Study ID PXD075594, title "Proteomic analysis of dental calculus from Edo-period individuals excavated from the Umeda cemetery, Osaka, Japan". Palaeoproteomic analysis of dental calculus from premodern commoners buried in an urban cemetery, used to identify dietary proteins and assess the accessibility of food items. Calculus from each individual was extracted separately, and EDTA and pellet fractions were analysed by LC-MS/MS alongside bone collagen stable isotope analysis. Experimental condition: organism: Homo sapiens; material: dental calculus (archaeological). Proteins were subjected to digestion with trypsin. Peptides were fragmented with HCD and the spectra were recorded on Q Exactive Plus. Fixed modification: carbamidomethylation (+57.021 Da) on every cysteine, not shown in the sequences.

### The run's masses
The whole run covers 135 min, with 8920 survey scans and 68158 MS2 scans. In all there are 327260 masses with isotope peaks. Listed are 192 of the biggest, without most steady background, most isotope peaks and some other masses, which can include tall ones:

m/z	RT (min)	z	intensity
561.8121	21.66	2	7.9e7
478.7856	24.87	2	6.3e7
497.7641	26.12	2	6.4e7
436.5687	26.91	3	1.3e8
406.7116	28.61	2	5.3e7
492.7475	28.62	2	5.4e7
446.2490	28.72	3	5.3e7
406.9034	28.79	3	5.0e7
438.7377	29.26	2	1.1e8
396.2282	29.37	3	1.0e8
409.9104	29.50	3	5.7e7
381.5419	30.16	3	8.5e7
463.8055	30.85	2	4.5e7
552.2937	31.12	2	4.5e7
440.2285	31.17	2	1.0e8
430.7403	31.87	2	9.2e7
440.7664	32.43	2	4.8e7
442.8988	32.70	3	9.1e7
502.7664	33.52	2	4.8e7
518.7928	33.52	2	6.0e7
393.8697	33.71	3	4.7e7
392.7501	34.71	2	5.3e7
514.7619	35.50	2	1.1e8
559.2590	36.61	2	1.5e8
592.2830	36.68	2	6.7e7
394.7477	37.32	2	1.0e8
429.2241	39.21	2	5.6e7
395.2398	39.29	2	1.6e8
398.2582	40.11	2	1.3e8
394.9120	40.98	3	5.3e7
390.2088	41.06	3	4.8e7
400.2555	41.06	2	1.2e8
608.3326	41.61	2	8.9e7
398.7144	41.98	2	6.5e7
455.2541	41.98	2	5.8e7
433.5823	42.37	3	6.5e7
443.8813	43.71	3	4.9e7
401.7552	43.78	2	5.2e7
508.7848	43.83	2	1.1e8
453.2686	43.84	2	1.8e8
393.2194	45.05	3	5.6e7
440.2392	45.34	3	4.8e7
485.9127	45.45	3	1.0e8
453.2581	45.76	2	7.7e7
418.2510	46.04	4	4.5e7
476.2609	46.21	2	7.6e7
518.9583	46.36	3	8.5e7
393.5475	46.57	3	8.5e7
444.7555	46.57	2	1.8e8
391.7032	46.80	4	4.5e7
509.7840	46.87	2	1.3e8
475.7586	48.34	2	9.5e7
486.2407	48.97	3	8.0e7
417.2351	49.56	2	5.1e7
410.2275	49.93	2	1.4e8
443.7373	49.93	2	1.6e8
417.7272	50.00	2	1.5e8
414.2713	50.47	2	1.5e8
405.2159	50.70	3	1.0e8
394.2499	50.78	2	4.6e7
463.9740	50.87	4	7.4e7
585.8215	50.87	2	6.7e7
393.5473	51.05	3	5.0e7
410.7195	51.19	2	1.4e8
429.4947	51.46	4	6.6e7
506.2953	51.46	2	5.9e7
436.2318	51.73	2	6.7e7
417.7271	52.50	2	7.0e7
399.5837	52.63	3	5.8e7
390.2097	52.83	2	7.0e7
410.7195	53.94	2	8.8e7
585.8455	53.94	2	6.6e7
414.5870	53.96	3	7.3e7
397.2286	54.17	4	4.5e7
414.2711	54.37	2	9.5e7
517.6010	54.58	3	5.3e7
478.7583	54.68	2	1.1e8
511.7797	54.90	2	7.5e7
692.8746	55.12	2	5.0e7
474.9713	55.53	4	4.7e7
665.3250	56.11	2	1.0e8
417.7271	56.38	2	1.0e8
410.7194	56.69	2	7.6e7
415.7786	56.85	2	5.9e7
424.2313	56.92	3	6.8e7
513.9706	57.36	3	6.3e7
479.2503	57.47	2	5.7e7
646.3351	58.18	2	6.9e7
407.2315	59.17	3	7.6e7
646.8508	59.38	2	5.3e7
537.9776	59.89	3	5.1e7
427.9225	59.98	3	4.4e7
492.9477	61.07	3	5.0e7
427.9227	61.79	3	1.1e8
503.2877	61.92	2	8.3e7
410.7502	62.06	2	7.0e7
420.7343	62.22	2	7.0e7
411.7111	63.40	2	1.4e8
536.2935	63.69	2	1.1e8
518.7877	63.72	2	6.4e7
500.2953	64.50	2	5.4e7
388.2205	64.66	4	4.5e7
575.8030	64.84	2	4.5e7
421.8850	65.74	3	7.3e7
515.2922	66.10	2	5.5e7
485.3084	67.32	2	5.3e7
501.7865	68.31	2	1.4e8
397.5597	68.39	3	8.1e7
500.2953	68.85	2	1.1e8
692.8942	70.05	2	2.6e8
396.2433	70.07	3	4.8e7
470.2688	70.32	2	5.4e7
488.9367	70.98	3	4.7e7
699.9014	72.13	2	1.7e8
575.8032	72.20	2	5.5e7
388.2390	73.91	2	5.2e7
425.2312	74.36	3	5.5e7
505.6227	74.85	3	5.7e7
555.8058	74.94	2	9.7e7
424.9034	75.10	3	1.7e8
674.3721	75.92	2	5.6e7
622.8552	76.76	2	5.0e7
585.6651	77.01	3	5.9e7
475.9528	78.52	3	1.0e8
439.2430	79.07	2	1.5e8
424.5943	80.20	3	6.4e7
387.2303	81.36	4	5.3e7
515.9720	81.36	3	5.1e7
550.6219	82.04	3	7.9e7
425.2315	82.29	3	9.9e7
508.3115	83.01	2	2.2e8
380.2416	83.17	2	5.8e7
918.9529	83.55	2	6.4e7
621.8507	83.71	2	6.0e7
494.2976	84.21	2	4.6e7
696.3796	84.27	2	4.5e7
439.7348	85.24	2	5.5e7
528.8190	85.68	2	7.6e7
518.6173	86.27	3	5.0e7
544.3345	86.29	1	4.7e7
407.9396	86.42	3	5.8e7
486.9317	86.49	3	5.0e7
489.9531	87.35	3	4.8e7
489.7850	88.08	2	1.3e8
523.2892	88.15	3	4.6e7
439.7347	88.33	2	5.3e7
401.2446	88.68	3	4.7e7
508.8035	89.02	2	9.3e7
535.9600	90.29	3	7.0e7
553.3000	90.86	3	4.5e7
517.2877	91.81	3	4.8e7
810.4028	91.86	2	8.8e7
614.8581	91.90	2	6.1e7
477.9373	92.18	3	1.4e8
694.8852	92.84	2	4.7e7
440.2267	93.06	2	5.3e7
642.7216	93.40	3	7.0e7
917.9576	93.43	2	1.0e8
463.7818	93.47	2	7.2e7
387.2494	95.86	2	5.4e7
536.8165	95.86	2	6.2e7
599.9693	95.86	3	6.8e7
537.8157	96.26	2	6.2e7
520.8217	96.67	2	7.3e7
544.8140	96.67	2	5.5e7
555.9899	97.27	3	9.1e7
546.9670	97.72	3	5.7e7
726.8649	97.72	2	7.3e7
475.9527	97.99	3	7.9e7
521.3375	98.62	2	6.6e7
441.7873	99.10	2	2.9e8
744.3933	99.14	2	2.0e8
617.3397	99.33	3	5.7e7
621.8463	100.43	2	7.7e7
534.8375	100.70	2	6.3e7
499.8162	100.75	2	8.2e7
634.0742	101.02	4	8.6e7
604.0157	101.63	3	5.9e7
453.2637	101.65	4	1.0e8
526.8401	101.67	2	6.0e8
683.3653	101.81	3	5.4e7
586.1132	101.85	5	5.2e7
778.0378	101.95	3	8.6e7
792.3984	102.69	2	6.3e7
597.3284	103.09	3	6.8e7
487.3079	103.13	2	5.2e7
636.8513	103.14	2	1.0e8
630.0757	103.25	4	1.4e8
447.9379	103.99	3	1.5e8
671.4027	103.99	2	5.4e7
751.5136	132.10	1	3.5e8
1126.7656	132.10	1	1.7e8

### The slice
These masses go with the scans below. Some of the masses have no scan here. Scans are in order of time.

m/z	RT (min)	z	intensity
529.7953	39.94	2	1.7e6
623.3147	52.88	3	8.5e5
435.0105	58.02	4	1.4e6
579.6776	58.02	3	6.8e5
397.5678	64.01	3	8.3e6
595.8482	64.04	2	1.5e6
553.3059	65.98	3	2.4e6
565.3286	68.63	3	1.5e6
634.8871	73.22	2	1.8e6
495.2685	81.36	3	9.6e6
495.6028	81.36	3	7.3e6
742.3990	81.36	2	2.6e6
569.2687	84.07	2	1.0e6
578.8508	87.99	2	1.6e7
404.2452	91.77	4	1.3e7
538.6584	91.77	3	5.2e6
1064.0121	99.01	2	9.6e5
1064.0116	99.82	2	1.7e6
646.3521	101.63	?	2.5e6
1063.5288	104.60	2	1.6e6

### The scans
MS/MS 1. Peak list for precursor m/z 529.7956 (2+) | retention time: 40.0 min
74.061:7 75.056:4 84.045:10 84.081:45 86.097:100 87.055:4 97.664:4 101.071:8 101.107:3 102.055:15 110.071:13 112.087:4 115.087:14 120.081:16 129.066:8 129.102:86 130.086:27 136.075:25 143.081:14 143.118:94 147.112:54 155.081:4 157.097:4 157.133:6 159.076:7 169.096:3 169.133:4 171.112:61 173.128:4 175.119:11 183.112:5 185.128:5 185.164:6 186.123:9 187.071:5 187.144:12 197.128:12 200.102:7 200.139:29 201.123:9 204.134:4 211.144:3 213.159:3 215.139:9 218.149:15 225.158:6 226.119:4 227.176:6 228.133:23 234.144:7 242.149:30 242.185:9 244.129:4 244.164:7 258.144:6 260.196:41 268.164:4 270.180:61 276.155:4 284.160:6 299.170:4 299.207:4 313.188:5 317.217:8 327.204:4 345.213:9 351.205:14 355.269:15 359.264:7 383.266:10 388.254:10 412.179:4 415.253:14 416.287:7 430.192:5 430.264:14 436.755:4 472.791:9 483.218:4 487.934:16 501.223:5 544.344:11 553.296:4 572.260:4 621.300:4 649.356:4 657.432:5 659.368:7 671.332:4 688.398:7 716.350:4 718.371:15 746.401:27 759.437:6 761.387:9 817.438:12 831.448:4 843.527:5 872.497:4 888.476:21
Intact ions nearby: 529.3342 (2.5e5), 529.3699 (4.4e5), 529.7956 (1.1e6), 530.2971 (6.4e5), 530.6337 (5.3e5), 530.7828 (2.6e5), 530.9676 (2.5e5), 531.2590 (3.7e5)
Suggested sequence: GIAASDGVAVAK
Estimated probability: 0.99
Next best: none
Peaks accounted for: imm L/I = 86.10, a2 = 143.12, y1-H2O = 129.10, b2 = 171.11, VAV internal = 270.18, y1 = 147.11, imm K-NH3 = 84.08, b3 = 242.15, y2-H2O = 200.14, y8 = 746.40, y1-NH3 = 130.09, GVA internal = 228.13, y10 = 888.48, y2 = 218.15, y9 = 817.44, y6 = 544.34, y4 = 388.25, y2-NH3 = 201.12, y3 = 317.22, y7 = 659.37, b4 = 313.19, GVAV internal = 327.20, b7 = 572.26, b8 = 671.33, y3-H2O = 299.21, imm K = 101.11

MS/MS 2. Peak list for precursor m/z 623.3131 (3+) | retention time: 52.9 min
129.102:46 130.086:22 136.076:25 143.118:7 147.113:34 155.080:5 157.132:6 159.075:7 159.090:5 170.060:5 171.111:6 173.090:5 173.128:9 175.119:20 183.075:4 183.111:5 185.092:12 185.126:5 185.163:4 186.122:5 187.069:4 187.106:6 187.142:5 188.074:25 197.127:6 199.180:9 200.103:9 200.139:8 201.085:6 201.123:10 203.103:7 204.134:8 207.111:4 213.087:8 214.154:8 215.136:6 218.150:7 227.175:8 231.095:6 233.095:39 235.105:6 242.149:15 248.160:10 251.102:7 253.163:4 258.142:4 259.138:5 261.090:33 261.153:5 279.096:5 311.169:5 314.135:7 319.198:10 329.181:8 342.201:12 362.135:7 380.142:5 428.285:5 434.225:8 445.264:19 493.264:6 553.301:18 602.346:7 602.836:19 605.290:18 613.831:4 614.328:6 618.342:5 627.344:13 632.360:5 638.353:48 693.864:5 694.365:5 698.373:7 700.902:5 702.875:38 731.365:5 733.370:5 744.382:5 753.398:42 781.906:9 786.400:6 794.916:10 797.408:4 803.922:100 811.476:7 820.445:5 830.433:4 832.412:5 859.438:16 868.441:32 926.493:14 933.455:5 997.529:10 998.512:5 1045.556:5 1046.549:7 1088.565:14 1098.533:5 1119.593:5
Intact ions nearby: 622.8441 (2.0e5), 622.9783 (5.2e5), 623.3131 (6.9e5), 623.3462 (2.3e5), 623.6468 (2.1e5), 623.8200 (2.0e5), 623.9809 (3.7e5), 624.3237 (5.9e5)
Suggested sequence: METTEAVSETRSVAVTR picked at isotope +1
Estimated probability: 0.99
Next best: none
Peaks accounted for: y15++ = 803.92, y12++ = 638.35, y14++ = 753.40, a2 = 233.10, y13++ = 702.88, b2 = 261.09, y16++ = 868.44, y1 = 175.12, y11++ = 602.84, y8++ = 445.26, y10++ = 553.30, y16-H2O++ = 859.44, y10-NH3 = 1088.57, TT-H2O internal = 185.09, VT internal = 201.12, y15-H2O++ = 794.92, VT-CO internal = 173.13, ET-H2O internal = 213.09, TT internal = 203.10, AV-CO internal = 143.12, b3 = 362.14, AV internal = 171.11, ET internal = 231.10, VS internal = 187.11, EA internal = 201.09, EA-CO internal = 173.09, y13-NH3++ = 694.37, VT-H2O internal = 183.11, y13-H2O++ = 693.86, y2-NH3 = 259.14, EA-H2O internal = 183.08, AVS internal = 258.14

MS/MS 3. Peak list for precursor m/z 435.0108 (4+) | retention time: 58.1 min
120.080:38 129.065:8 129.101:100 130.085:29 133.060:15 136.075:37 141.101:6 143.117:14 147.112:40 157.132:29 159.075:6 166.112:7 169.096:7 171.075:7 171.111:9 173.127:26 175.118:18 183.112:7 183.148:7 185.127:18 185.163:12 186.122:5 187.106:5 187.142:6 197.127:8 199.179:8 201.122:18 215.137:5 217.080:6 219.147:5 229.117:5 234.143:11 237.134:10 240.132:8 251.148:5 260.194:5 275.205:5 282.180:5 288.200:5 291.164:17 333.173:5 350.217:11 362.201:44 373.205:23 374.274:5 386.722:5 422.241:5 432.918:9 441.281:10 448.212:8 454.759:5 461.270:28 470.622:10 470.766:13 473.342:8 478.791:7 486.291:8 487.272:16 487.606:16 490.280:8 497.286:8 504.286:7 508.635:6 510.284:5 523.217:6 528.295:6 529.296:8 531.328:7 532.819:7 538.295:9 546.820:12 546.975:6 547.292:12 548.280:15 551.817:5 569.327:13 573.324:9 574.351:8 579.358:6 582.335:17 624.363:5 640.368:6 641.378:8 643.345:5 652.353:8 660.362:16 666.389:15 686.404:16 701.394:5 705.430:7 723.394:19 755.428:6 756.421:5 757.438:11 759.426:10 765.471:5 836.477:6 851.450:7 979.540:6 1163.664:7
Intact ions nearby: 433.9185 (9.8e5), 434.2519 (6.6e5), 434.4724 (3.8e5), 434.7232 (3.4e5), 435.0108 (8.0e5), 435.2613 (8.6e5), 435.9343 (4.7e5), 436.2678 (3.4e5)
Suggested sequence: ALKQPARPMVAIVAGSK
Estimated probability: 0.99
Next best: none
Peaks accounted for: y1-H2O = 129.10, y4 = 362.20, y1 = 147.11, y1-NH3 = 130.09, a2 = 157.13, y5 = 461.27, b2 = 185.13, y3 = 291.16, b11++ = 582.34, b10++ = 546.82, y2 = 234.14, b4 = 441.28, y13+++ = 432.92, b11-H2O++ = 573.32, PARPMV internal = 652.35, b9++ = 497.29, y6 = 574.35, b11 = 1163.66, b7 = 765.47

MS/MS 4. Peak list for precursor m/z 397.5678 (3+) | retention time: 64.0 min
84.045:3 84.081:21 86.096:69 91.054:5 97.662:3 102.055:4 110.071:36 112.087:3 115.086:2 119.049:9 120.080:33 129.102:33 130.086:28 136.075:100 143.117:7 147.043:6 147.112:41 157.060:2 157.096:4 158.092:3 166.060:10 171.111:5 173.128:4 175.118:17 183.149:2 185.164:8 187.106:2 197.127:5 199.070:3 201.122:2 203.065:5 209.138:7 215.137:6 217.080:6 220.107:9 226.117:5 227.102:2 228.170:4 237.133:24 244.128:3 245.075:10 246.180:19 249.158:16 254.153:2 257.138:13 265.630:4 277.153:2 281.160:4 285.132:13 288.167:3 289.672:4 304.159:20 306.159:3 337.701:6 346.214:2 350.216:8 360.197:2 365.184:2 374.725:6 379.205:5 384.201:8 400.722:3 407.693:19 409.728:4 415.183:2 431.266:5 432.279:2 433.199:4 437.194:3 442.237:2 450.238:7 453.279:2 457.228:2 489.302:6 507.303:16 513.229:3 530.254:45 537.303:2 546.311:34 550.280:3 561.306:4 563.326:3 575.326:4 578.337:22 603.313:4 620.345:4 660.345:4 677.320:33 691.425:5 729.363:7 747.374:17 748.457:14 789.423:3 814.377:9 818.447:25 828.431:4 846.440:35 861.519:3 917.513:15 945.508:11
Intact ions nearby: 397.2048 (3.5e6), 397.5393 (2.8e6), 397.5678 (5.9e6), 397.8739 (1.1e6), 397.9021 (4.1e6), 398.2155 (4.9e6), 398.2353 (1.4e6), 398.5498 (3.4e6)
Suggested sequence: VGERFLGSVVK
Estimated probability: 0.99
Next best: none
Peaks accounted for: imm L/I = 86.10, y1 = 147.11, b8 = 846.44, y10++ = 546.31, a2 = 129.10, imm F = 120.08, y1-NH3 = 130.09, a8 = 818.45, imm K-NH3 = 84.08, y2 = 246.18, a9 = 917.51, b9 = 945.51, y5 = 489.30, GSV-H2O internal = 226.12, imm E = 102.06, y2-H2O = 228.17, b2 = 157.10, b8-H2O = 828.43, y3++ = 173.13, imm E-H2O = 84.05, GSV internal = 244.13, imm R-NH3 = 112.09, y10-H2O++ = 537.30, b4 = 442.24, y8++ = 453.28, y4 = 432.28
Another precursor seems to contribute: YIVHFPEER, charge 3, m/z 397.20; its peaks: y1 = 175.12, b2 = 277.15, y2 = 304.16, y3 = 433.20, y4 = 530.25, b5 = 660.35, y5 = 677.32, y6 = 814.38

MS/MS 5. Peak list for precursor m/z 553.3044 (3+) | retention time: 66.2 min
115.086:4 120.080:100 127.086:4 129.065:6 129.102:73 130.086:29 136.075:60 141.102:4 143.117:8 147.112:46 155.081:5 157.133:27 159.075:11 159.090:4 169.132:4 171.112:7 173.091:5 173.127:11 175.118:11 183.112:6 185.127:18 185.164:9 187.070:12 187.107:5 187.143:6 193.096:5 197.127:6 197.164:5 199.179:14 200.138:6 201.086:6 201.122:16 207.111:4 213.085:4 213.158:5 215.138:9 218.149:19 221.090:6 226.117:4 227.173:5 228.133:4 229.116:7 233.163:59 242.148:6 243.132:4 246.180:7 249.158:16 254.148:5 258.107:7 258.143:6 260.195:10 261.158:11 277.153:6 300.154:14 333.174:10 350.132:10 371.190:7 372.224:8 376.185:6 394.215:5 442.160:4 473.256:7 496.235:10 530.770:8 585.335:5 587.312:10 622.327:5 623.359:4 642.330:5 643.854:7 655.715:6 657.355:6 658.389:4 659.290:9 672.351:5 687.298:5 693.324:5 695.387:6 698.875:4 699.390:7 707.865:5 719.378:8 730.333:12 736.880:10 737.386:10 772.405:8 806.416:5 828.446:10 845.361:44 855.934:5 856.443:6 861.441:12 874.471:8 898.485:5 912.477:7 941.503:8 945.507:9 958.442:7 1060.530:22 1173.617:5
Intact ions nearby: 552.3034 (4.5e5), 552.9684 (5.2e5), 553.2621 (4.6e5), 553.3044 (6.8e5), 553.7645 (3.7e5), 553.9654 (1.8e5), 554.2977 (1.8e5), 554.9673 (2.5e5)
Suggested sequence: LAGELIDASEGRGGALK picked at isotope +1
Estimated probability: 0.99
Next best: none
Peaks accounted for: y1-H2O = 129.10, y1 = 147.11, y1-NH3 = 130.09, a2 = 157.13, y11 = 1060.53, b2 = 185.13, GEL internal = 300.15, y2 = 260.20, y15++ 13C = 737.39, y12++ = 587.31, y15++ = 736.88, y10 = 945.51, y9 = 874.47, y16++ = 772.41, y11++ = 530.77, y10++ = 473.26, AGE internal = 258.11, b4 = 371.19, y13++ = 643.85, b3 = 242.15, y12 = 1173.62, y7 = 658.39

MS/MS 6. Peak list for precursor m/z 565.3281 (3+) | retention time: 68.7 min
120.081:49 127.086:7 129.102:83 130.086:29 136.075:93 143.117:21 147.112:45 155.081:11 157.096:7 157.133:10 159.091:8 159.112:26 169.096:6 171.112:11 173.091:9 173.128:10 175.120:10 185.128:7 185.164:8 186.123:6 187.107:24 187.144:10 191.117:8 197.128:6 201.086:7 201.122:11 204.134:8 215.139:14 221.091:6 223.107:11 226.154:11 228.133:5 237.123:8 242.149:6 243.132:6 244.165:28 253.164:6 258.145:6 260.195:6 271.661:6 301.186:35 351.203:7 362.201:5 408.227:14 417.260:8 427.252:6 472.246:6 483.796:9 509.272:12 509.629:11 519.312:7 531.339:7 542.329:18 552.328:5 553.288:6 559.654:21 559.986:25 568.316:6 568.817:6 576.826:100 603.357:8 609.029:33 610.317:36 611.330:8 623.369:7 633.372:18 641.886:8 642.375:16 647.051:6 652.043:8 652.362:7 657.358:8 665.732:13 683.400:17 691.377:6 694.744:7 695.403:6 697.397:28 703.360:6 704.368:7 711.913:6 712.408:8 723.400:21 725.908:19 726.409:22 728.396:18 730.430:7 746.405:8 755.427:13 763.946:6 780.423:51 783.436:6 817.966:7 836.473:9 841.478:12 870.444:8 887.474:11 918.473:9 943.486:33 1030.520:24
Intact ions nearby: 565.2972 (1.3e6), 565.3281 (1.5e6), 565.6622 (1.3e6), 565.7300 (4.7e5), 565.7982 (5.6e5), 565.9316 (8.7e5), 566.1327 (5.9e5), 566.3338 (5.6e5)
Suggested sequence: RAGQE(me)IAIIADLQGPK
Estimated probability: 0.45
Next best: R(me)AGQEIAIIADLQGPK [0.40]
These differ only in where the modification sits.
Peaks accounted for under the best match: b11++ = 576.83, y1-H2O = 129.10, y1 = 147.11, y3 = 301.19, y1-NH3 = 130.09, y2 = 244.17, b13++ = 697.40, prec-NH3+++ 13C = 559.99, b14++ 13C = 726.41, prec-NH3+++ = 559.65, b14++ = 725.91, y5 = 542.33, y7 = 728.40, b12++ = 633.37, y8 = 841.48, y2-H2O = 226.15, b8-NH3 = 836.47, b9++ = 483.80, y6 = 657.36, b10++ = 519.31, b8++ = 427.25, b11-NH3++ 13C = 568.82, b11-NH3++ = 568.32

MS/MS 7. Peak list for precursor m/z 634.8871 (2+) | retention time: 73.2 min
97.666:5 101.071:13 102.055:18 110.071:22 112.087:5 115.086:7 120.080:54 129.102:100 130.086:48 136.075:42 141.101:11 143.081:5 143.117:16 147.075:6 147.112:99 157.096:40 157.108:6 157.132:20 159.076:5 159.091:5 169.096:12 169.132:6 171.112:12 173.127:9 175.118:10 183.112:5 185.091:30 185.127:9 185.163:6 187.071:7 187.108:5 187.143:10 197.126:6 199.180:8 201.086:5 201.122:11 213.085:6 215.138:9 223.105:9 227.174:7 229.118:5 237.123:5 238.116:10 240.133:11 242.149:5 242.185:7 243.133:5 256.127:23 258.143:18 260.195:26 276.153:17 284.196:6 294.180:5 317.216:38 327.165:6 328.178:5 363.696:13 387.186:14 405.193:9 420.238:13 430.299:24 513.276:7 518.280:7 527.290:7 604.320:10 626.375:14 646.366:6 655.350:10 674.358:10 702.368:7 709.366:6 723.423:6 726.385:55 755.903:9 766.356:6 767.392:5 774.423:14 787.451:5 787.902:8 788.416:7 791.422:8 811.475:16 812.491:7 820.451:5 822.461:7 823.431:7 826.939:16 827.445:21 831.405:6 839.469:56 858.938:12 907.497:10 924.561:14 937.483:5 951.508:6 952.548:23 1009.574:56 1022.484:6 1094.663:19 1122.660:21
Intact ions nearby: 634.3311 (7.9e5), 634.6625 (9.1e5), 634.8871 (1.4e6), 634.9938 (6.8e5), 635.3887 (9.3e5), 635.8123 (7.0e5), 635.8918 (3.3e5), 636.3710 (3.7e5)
Suggested sequence: no reliable match

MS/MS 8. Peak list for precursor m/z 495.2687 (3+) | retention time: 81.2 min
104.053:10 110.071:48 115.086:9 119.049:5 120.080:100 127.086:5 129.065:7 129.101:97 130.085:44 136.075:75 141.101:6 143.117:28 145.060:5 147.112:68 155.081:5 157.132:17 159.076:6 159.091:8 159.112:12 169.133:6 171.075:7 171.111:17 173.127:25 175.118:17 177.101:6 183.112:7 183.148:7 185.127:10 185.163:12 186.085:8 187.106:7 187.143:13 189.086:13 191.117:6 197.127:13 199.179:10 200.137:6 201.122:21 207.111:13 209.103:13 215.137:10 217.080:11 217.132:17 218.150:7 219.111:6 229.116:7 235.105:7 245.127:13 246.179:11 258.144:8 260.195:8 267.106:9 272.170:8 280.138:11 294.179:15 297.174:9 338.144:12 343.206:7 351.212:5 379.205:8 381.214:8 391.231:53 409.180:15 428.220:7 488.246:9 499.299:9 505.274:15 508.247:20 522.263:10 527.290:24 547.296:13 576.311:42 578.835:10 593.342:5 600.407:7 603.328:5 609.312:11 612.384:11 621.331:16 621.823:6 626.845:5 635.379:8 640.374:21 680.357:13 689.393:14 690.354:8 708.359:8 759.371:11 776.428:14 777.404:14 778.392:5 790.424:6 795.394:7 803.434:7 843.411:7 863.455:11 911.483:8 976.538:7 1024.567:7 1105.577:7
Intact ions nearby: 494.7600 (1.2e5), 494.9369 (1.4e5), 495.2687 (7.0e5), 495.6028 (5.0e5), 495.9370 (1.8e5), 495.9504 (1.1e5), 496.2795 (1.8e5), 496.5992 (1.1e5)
Suggested sequence: VAAHELSSLANPFK
Estimated probability: 0.99
Next best: none
Peaks accounted for: imm F = 120.08, y1-H2O = 129.10, y1 = 147.11, y3 = 391.23, imm H = 110.07, y1-NH3 = 130.09, y5 = 576.31, a2 = 143.12, LS-CO internal = 173.13, LS internal = 201.12, b5 = 508.25, PF-CO internal = 217.13, LA-CO internal = 157.13, b2 = 171.11, b6 = 621.33, AAHE internal = 409.18, y4 = 505.27, y2 = 294.18, y7 = 776.43, y6 = 689.39, PF internal = 245.13, AH internal = 209.10, AHE internal = 338.14, y8 = 863.46, AAH internal = 280.14, LA internal = 185.13, y4-NH3 = 488.25, HE internal = 267.11, b7 = 708.36, b4 = 379.21, AN internal = 186.09, b7-H2O = 690.35, LS-H2O internal = 183.11, y10 = 1105.58, b8 = 795.39, y9 = 976.54, y11++ = 621.82, a4 = 351.21

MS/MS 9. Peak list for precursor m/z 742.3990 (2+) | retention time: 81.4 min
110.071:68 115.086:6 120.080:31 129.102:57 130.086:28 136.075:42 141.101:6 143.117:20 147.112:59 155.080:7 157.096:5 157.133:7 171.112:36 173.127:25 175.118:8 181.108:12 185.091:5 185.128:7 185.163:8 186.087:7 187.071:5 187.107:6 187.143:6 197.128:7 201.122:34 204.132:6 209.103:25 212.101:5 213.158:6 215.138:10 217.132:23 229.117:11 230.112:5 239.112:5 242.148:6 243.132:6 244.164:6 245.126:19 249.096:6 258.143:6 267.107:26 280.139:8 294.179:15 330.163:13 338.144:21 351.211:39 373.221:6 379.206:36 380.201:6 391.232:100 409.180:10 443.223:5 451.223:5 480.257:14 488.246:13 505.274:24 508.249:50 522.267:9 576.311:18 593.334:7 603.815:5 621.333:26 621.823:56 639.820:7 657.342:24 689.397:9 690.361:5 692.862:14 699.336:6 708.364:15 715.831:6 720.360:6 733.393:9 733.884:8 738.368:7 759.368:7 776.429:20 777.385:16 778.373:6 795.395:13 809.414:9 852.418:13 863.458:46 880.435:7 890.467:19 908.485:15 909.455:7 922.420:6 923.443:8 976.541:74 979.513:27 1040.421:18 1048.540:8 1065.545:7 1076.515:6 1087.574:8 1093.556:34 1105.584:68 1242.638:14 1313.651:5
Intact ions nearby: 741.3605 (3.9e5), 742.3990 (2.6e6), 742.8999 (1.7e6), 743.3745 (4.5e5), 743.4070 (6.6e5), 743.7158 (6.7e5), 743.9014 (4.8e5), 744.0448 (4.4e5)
Same neutral mass as scan 8, in a different charge state and at about the same time. The peaks in common include that scan's y4, y5, y6, y7, y8, y9, y10 and y11++.
Suggested sequence: VAAHELSSLANPFK
Estimated probability: 0.99
Next best: none
Peaks accounted for: y3 = 391.23, y9 = 976.54, y10 = 1105.58, imm H = 110.07, y1 = 147.11, y1-H2O = 129.10, y11++ = 621.82, b5 = 508.25, y8 = 863.46, a4 = 351.21, b4 = 379.21, b2 = 171.11, b11 = 1093.56, LS internal = 201.12, imm F = 120.08, y1-NH3 = 130.09, b10 = 979.51, HE internal = 267.11, b6 = 621.33, LS-CO internal = 173.13, AH internal = 209.10, y4 = 505.27, y12++ = 657.34, PF-CO internal = 217.13, AHE internal = 338.14, a2 = 143.12, y7 = 776.43, PF internal = 245.13, b9-H2O = 890.47, y5 = 576.31, b8-H2O = 777.39, b7 = 708.36, b9 = 908.49, y2 = 294.18, y9-NH3++ = 480.26, y13++ = 692.86, y11 = 1242.64, y4-NH3 = 488.25, b8 = 795.40, ELS internal = 330.16, AH-CO internal = 181.11, EL-CO internal = 215.14, AAHE internal = 409.18, prec-H2O++ = 733.39, y6 = 689.40, AAH internal = 280.14, y10-H2O = 1087.57, prec-NH3++ = 733.88, LA internal = 185.13, LA-CO internal = 157.13, a6 = 593.33, AN internal = 186.09, EL internal = 243.13, b3 = 242.15, HE-H2O internal = 249.10, y7-NH3++ = 380.20, y3-H2O = 373.22, NP internal = 212.10, HE-CO internal = 239.11

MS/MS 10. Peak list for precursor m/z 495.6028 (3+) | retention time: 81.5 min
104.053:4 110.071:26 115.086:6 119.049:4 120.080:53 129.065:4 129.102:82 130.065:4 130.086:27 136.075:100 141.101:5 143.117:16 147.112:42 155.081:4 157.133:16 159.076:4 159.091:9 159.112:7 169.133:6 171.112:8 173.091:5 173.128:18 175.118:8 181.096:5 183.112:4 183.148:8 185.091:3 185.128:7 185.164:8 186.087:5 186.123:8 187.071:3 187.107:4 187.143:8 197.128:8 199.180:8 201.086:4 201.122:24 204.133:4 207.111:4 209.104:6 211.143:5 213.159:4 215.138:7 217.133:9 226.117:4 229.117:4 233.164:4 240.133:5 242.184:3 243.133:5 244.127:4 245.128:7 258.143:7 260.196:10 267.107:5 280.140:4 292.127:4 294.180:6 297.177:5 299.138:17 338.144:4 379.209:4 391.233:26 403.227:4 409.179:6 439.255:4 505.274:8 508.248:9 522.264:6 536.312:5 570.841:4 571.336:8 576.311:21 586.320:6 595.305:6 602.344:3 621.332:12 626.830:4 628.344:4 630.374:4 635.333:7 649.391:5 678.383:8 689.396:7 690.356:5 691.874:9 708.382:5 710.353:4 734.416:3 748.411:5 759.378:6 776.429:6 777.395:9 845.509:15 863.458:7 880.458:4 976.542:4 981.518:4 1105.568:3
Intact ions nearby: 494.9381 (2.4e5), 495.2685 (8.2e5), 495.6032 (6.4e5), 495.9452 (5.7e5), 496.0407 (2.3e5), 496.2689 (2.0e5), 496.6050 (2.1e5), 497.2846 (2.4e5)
Suggested sequence: VAAHELSSLANPFK picked at isotope +1
Estimated probability: 0.99
Next best: none
Peaks accounted for: y1-H2O = 129.10, imm F = 120.08, y1 = 147.11, y1-NH3 = 130.09, imm H = 110.07, y3 = 391.23, y5 = 576.31, a2 = 143.12, b6 = 621.33, b5 = 508.25, y4 = 505.27, b2 = 171.11, y6 = 689.40, y8 = 863.46, y2 = 294.18, AAHE internal = 409.18, y7 = 776.43, b7-H2O = 690.36, AHE internal = 338.14, AAH internal = 280.14, b4 = 379.21, y9 = 976.54

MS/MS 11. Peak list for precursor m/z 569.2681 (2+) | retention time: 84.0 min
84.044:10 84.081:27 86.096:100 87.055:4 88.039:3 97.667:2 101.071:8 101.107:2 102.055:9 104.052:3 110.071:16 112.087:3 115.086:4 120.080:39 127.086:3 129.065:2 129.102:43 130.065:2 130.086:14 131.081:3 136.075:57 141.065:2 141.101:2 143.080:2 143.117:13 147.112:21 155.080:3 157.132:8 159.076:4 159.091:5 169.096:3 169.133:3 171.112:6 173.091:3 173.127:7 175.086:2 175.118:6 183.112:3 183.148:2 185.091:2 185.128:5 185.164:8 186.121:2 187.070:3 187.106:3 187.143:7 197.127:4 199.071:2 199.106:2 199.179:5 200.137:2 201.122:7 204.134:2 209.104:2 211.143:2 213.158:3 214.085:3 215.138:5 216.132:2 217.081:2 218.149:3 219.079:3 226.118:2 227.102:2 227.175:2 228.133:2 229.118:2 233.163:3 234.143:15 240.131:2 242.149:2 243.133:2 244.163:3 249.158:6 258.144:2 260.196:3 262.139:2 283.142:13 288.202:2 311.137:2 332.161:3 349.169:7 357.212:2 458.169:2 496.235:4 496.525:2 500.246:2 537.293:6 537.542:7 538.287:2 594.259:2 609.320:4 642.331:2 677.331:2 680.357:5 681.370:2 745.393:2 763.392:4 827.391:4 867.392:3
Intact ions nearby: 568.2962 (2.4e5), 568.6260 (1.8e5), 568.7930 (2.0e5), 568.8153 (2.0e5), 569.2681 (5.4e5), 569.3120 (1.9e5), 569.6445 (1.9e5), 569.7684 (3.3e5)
Suggested sequence: YFM(ox)ALFDSK
Estimated probability: 0.95
Next best: none
Peaks accounted for: imm L/I = 86.10, imm Y = 136.08, y1-H2O = 129.10, imm F = 120.08, imm K-NH3 = 84.08, y1 = 147.11, y2 = 234.14, y1-NH3 = 130.09, a2 = 283.14, AL-CO internal = 157.13, y3 = 349.17, y6 = 680.36, AL internal = 185.13, y4 = 496.24, y7-CH4SO = 763.39, y7 = 827.39, y5 = 609.32, imm D = 88.04, imm M = 104.05, M(ox)AL internal = 332.16, M(ox)A internal = 219.08, b2 = 311.14, b3 = 458.17, y2-H2O = 216.13, imm K = 101.11

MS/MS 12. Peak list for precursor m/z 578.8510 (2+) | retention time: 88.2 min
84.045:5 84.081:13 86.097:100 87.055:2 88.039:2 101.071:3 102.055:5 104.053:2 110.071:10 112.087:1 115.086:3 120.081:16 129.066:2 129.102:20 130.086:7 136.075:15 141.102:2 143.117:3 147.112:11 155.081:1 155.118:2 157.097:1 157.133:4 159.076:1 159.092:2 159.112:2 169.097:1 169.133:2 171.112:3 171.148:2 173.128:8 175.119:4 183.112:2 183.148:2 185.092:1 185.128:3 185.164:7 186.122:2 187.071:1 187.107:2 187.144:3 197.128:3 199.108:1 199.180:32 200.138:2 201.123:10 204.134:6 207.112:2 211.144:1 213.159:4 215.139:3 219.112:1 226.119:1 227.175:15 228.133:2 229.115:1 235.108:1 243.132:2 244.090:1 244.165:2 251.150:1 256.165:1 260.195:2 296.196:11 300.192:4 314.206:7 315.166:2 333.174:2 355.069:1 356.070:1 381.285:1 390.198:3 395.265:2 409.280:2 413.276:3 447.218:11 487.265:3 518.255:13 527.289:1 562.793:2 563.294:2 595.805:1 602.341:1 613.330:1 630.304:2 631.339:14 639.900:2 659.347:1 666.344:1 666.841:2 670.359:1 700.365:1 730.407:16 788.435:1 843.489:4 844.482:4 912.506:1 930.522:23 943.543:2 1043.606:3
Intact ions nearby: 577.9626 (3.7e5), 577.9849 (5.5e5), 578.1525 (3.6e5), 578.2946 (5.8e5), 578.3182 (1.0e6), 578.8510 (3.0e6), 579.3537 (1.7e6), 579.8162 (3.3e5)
Suggested sequence: ILSIVLAGGEGK
Estimated probability: 0.99
Next best: none
Peaks accounted for: imm L/I = 86.10, a2 = 199.18, y10 = 930.52, y1-H2O = 129.10, y8 = 730.41, b2 = 227.18, y7 = 631.34, imm K-NH3 = 84.08, y6 = 518.26, y1 = 147.11, b3-H2O = 296.20, y5 = 447.22, LS internal = 201.12, LS-CO internal = 173.13, b3 = 314.21, y1-NH3 = 130.09, IV-CO internal = 185.16, y2 = 204.13, imm E-H2O = 84.05, imm E = 102.06, LA-CO internal = 157.13, IV internal = 213.16, SIV internal = 300.19, y9 = 843.49, LSIV internal = 413.28, y4 = 390.20, AG-CO internal = 101.07, y11 = 1043.61, LA internal = 185.13, y2-H2O = 186.12, b4-H2O = 409.28, LS-H2O internal = 183.11, AG internal = 129.07, y3 = 333.17, y2-NH3 = 187.11, y3-H2O = 315.17, GGE internal = 244.09, GE internal = 187.07, y7-H2O = 613.33, GE-CO internal = 159.08, y10-H2O = 912.51

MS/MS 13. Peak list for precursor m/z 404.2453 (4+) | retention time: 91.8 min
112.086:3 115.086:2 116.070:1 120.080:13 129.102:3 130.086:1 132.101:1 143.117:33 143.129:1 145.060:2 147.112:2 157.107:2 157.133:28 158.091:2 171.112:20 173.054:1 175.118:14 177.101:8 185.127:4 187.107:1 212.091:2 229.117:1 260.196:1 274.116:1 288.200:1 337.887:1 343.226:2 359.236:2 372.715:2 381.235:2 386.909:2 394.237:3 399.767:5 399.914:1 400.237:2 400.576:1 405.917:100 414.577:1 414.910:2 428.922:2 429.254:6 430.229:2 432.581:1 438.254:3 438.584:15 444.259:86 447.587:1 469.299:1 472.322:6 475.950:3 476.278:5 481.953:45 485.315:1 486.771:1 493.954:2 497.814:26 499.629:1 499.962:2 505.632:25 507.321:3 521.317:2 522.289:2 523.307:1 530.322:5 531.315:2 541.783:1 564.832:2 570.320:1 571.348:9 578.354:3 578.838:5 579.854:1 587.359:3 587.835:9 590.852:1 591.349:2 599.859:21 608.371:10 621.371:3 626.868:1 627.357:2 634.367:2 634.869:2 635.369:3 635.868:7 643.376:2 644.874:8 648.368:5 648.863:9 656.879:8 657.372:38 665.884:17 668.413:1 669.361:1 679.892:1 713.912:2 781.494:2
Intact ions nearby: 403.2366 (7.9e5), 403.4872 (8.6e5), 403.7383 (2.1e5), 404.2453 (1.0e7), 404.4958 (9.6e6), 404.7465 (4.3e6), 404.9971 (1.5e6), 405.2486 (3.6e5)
Suggested sequence: VAIN(deam)GFGRIGRLALR
Estimated probability: 0.99
Next best: none
Peaks accounted for: y11+++ = 405.92, y12+++ = 444.26, y13+++ = 481.95, y12-NH3++ = 657.37, a2 = 143.12, AI-CO internal = 157.13, y9-NH3++ = 497.81, y14+++ = 505.63, y11-NH3++ = 599.86, b2 = 171.11, y12++ = 665.88, y1 = 175.12, imm F = 120.08, y11++ = 608.37, y10-NH3++ = 571.35, y4 = 472.32, y7++ = 399.77, AI internal = 185.13, imm R-NH3 = 112.09, y6++ = 343.23, y3 = 359.24, y10+++ = 386.91, y1-NH3 = 158.09, y7-NH3 = 781.49, N(deam)G-CO internal = 145.06, y13-NH3++ = 713.91, y1-H2O = 157.11, y6-NH3 = 668.41, N(deam)G internal = 173.05, y8-NH3++ = 469.30, y2 = 288.20, y9+++ = 337.89, IN(deam) internal = 229.12

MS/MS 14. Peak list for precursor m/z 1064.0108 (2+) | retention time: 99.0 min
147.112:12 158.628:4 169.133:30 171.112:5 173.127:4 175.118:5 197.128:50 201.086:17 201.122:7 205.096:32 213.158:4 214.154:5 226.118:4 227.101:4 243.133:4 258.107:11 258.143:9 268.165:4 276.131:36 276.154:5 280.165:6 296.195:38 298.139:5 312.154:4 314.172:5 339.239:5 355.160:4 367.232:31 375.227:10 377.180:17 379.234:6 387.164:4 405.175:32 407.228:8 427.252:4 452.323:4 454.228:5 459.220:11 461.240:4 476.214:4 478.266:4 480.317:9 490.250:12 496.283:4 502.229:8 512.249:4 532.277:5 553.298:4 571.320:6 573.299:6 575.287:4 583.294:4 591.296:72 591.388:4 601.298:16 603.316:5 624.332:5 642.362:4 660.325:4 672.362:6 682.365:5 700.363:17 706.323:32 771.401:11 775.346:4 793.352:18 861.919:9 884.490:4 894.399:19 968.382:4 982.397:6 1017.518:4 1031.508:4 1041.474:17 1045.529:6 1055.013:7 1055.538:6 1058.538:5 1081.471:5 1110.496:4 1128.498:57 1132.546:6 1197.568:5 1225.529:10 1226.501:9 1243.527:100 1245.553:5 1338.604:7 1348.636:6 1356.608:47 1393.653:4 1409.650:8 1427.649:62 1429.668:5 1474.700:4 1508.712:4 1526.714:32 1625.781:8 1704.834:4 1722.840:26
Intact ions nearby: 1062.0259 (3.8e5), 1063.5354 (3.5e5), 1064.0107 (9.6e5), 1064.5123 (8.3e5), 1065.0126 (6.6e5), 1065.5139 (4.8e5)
Suggested sequence: FGAEPVVALN(deam)SFTSDTDVEK
Estimated probability: 0.99
Next best: none
Peaks accounted for: y11 = 1243.53, y5 = 591.30, y13 = 1427.65, y10 = 1128.50, PV internal = 197.13, y12 = 1356.61, PVV internal = 296.20, b3 = 276.13, y14 = 1526.71, y6 = 706.32, b2 = 205.10, b4 = 405.18, PVVA internal = 367.23, PV-CO internal = 169.13, y16 = 1722.84, y8 = 894.40, y7 = 793.35, b7 = 700.36, a4 = 377.18, y9 = 1041.47, AE internal = 201.09, b6 = 601.30, y1 = 147.11, y4 = 490.25, b8 = 771.40, GAE internal = 258.11, y11-H2O = 1225.53, y3 = 375.23, y2-H2O = 258.14, y11-NH3 = 1226.50, y16++ = 861.92, PVVAL internal = 480.32, b5 = 502.23, y15 = 1625.78, y13-H2O = 1409.65, y12-H2O = 1338.60, prec-H2O++ = 1055.01, a6 = 573.30, y2 = 276.15, VA internal = 171.11, AEP internal = 298.14, y7-H2O = 775.35, y10-H2O = 1110.50, EP internal = 227.10, b9 = 884.49, y16-H2O = 1704.83, GAEP internal = 355.16, y14-H2O = 1508.71, b4-H2O = 387.16

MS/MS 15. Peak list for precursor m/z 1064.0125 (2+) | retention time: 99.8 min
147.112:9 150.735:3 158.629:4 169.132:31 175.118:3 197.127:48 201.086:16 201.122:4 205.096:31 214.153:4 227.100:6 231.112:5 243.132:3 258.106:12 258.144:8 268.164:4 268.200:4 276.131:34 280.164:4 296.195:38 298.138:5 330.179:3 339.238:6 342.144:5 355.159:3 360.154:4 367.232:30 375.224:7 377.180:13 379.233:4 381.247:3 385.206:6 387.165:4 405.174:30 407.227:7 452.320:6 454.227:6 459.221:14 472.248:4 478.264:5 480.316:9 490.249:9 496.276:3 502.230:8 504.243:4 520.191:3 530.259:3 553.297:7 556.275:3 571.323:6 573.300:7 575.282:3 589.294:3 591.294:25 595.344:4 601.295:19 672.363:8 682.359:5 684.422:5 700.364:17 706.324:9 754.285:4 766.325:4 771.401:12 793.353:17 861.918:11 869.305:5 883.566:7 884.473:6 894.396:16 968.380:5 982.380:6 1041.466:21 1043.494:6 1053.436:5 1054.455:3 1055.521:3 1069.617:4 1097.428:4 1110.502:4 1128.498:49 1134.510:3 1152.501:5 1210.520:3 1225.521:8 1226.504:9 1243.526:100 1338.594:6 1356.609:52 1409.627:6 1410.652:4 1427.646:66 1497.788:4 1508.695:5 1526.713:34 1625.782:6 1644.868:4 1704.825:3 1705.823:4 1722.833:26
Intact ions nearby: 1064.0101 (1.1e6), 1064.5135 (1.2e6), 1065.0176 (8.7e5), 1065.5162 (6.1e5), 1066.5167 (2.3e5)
The same precursor as scan 14. Recurring here: scan 14's y10, y11, y12, y13, y14, y15, y16 and y16++.
Suggested sequence: FGAEPVVALN(deam)SFTSDTDVEK
Estimated probability: 0.99
Next best: none
Peaks accounted for: y11 = 1243.53, y13 = 1427.65, y12 = 1356.61, y10 = 1128.50, PV internal = 197.13, PVV internal = 296.20, b3 = 276.13, y14 = 1526.71, PV-CO internal = 169.13, b2 = 205.10, PVVA internal = 367.23, b4 = 405.17, y16 = 1722.83, y5 = 591.29, y9 = 1041.47, b6 = 601.30, b7 = 700.36, y7 = 793.35, AE internal = 201.09, y8 = 894.40, a4 = 377.18, b8 = 771.40, GAE internal = 258.11, y16++ = 861.92, y4 = 490.25, PVVAL internal = 480.32, y11-NH3 = 1226.50, y1 = 147.11, y6 = 706.32, y11-H2O = 1225.52, a7 = 672.36, y2-H2O = 258.14, b5 = 502.23, a6 = 573.30, y3 = 375.22, EP internal = 227.10, y12-H2O = 1338.59, y15 = 1625.78, y13-H2O = 1409.63, AEP internal = 298.14, y14-H2O = 1508.70, b7-H2O = 682.36, PVVALN(deam) internal = 595.34, b4-H2O = 387.17, y16-H2O 13C = 1705.82, GAEP internal = 355.16, y16-H2O = 1704.83

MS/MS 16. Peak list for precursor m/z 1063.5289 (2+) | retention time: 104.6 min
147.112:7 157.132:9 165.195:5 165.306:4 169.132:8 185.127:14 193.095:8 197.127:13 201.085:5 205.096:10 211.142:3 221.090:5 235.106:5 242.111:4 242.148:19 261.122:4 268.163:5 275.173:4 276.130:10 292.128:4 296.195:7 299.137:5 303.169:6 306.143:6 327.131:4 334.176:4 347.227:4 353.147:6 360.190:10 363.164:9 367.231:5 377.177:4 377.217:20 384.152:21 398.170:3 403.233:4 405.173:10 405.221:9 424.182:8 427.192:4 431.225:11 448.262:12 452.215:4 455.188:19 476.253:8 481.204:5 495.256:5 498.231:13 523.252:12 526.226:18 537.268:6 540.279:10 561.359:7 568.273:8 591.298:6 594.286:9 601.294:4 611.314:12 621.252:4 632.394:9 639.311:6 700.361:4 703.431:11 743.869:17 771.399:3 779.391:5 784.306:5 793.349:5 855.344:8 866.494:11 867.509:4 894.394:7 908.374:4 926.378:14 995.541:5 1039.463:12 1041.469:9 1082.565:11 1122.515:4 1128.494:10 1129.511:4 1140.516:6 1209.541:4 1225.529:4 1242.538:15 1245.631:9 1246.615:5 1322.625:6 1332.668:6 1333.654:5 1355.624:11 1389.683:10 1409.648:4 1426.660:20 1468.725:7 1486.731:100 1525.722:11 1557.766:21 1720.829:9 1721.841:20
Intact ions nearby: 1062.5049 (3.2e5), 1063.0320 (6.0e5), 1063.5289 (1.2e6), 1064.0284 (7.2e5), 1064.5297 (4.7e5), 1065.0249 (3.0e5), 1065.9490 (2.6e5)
Relative to scan 14, the neutral mass is about 0.96 Da lighter. Recurring here: that scan's b7, b8, y1, y5, y7, y8, y9 and y10. Shifted by that mass: scan 14's y11 to 1242.54, y12 to 1355.62, y13 to 1426.66, y14 to 1525.72, y16 to 1721.84.
Suggested sequence: FGAEPVVALNSFTSDTDVEK
Estimated probability: 0.90
Next best: none
Peaks accounted for: y13 = 1426.66, y16 = 1721.84, y11 = 1242.54, y14 = 1525.72, y12 = 1355.62, b2 = 205.10, b3 = 276.13, b4 = 405.17, y10 = 1128.49, y9 = 1041.47, y1 = 147.11, y8 = 894.39, PVV internal = 296.20, y5 = 591.30, PVVA internal = 367.23, y7 = 793.35, b13 = 1333.65, a4 = 377.18, b7 = 700.36, b6 = 601.29, y13-NH3 = 1409.65, y11-NH3 = 1225.53, b8 = 771.40

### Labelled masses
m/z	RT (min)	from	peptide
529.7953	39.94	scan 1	GIAASDGVAVAK
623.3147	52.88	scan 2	METTEAVSETRSVAVTR picked at isotope +1
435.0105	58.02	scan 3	ALKQPARPMVAIVAGSK
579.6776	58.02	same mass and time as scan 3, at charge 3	ALKQPARPMVAIVAGSK
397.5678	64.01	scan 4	VGERFLGSVVK
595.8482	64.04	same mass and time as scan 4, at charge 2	VGERFLGSVVK
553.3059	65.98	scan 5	LAGELIDASEGRGGALK picked at isotope +1
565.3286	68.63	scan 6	RAGQE(me)IAIIADLQGPK (site uncertain)
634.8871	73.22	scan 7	unassigned
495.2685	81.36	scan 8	VAAHELSSLANPFK
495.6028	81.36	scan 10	VAAHELSSLANPFK picked at isotope +1
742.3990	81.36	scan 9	VAAHELSSLANPFK
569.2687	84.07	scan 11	YFM(ox)ALFDSK
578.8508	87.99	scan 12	ILSIVLAGGEGK
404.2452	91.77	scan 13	VAIN(deam)GFGRIGRLALR
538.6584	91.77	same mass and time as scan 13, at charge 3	VAIN(deam)GFGRIGRLALR
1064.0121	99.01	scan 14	FGAEPVVALN(deam)SFTSDTDVEK
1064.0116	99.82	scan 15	FGAEPVVALN(deam)SFTSDTDVEK
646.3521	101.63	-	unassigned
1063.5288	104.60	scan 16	FGAEPVVALNSFTSDTDVEK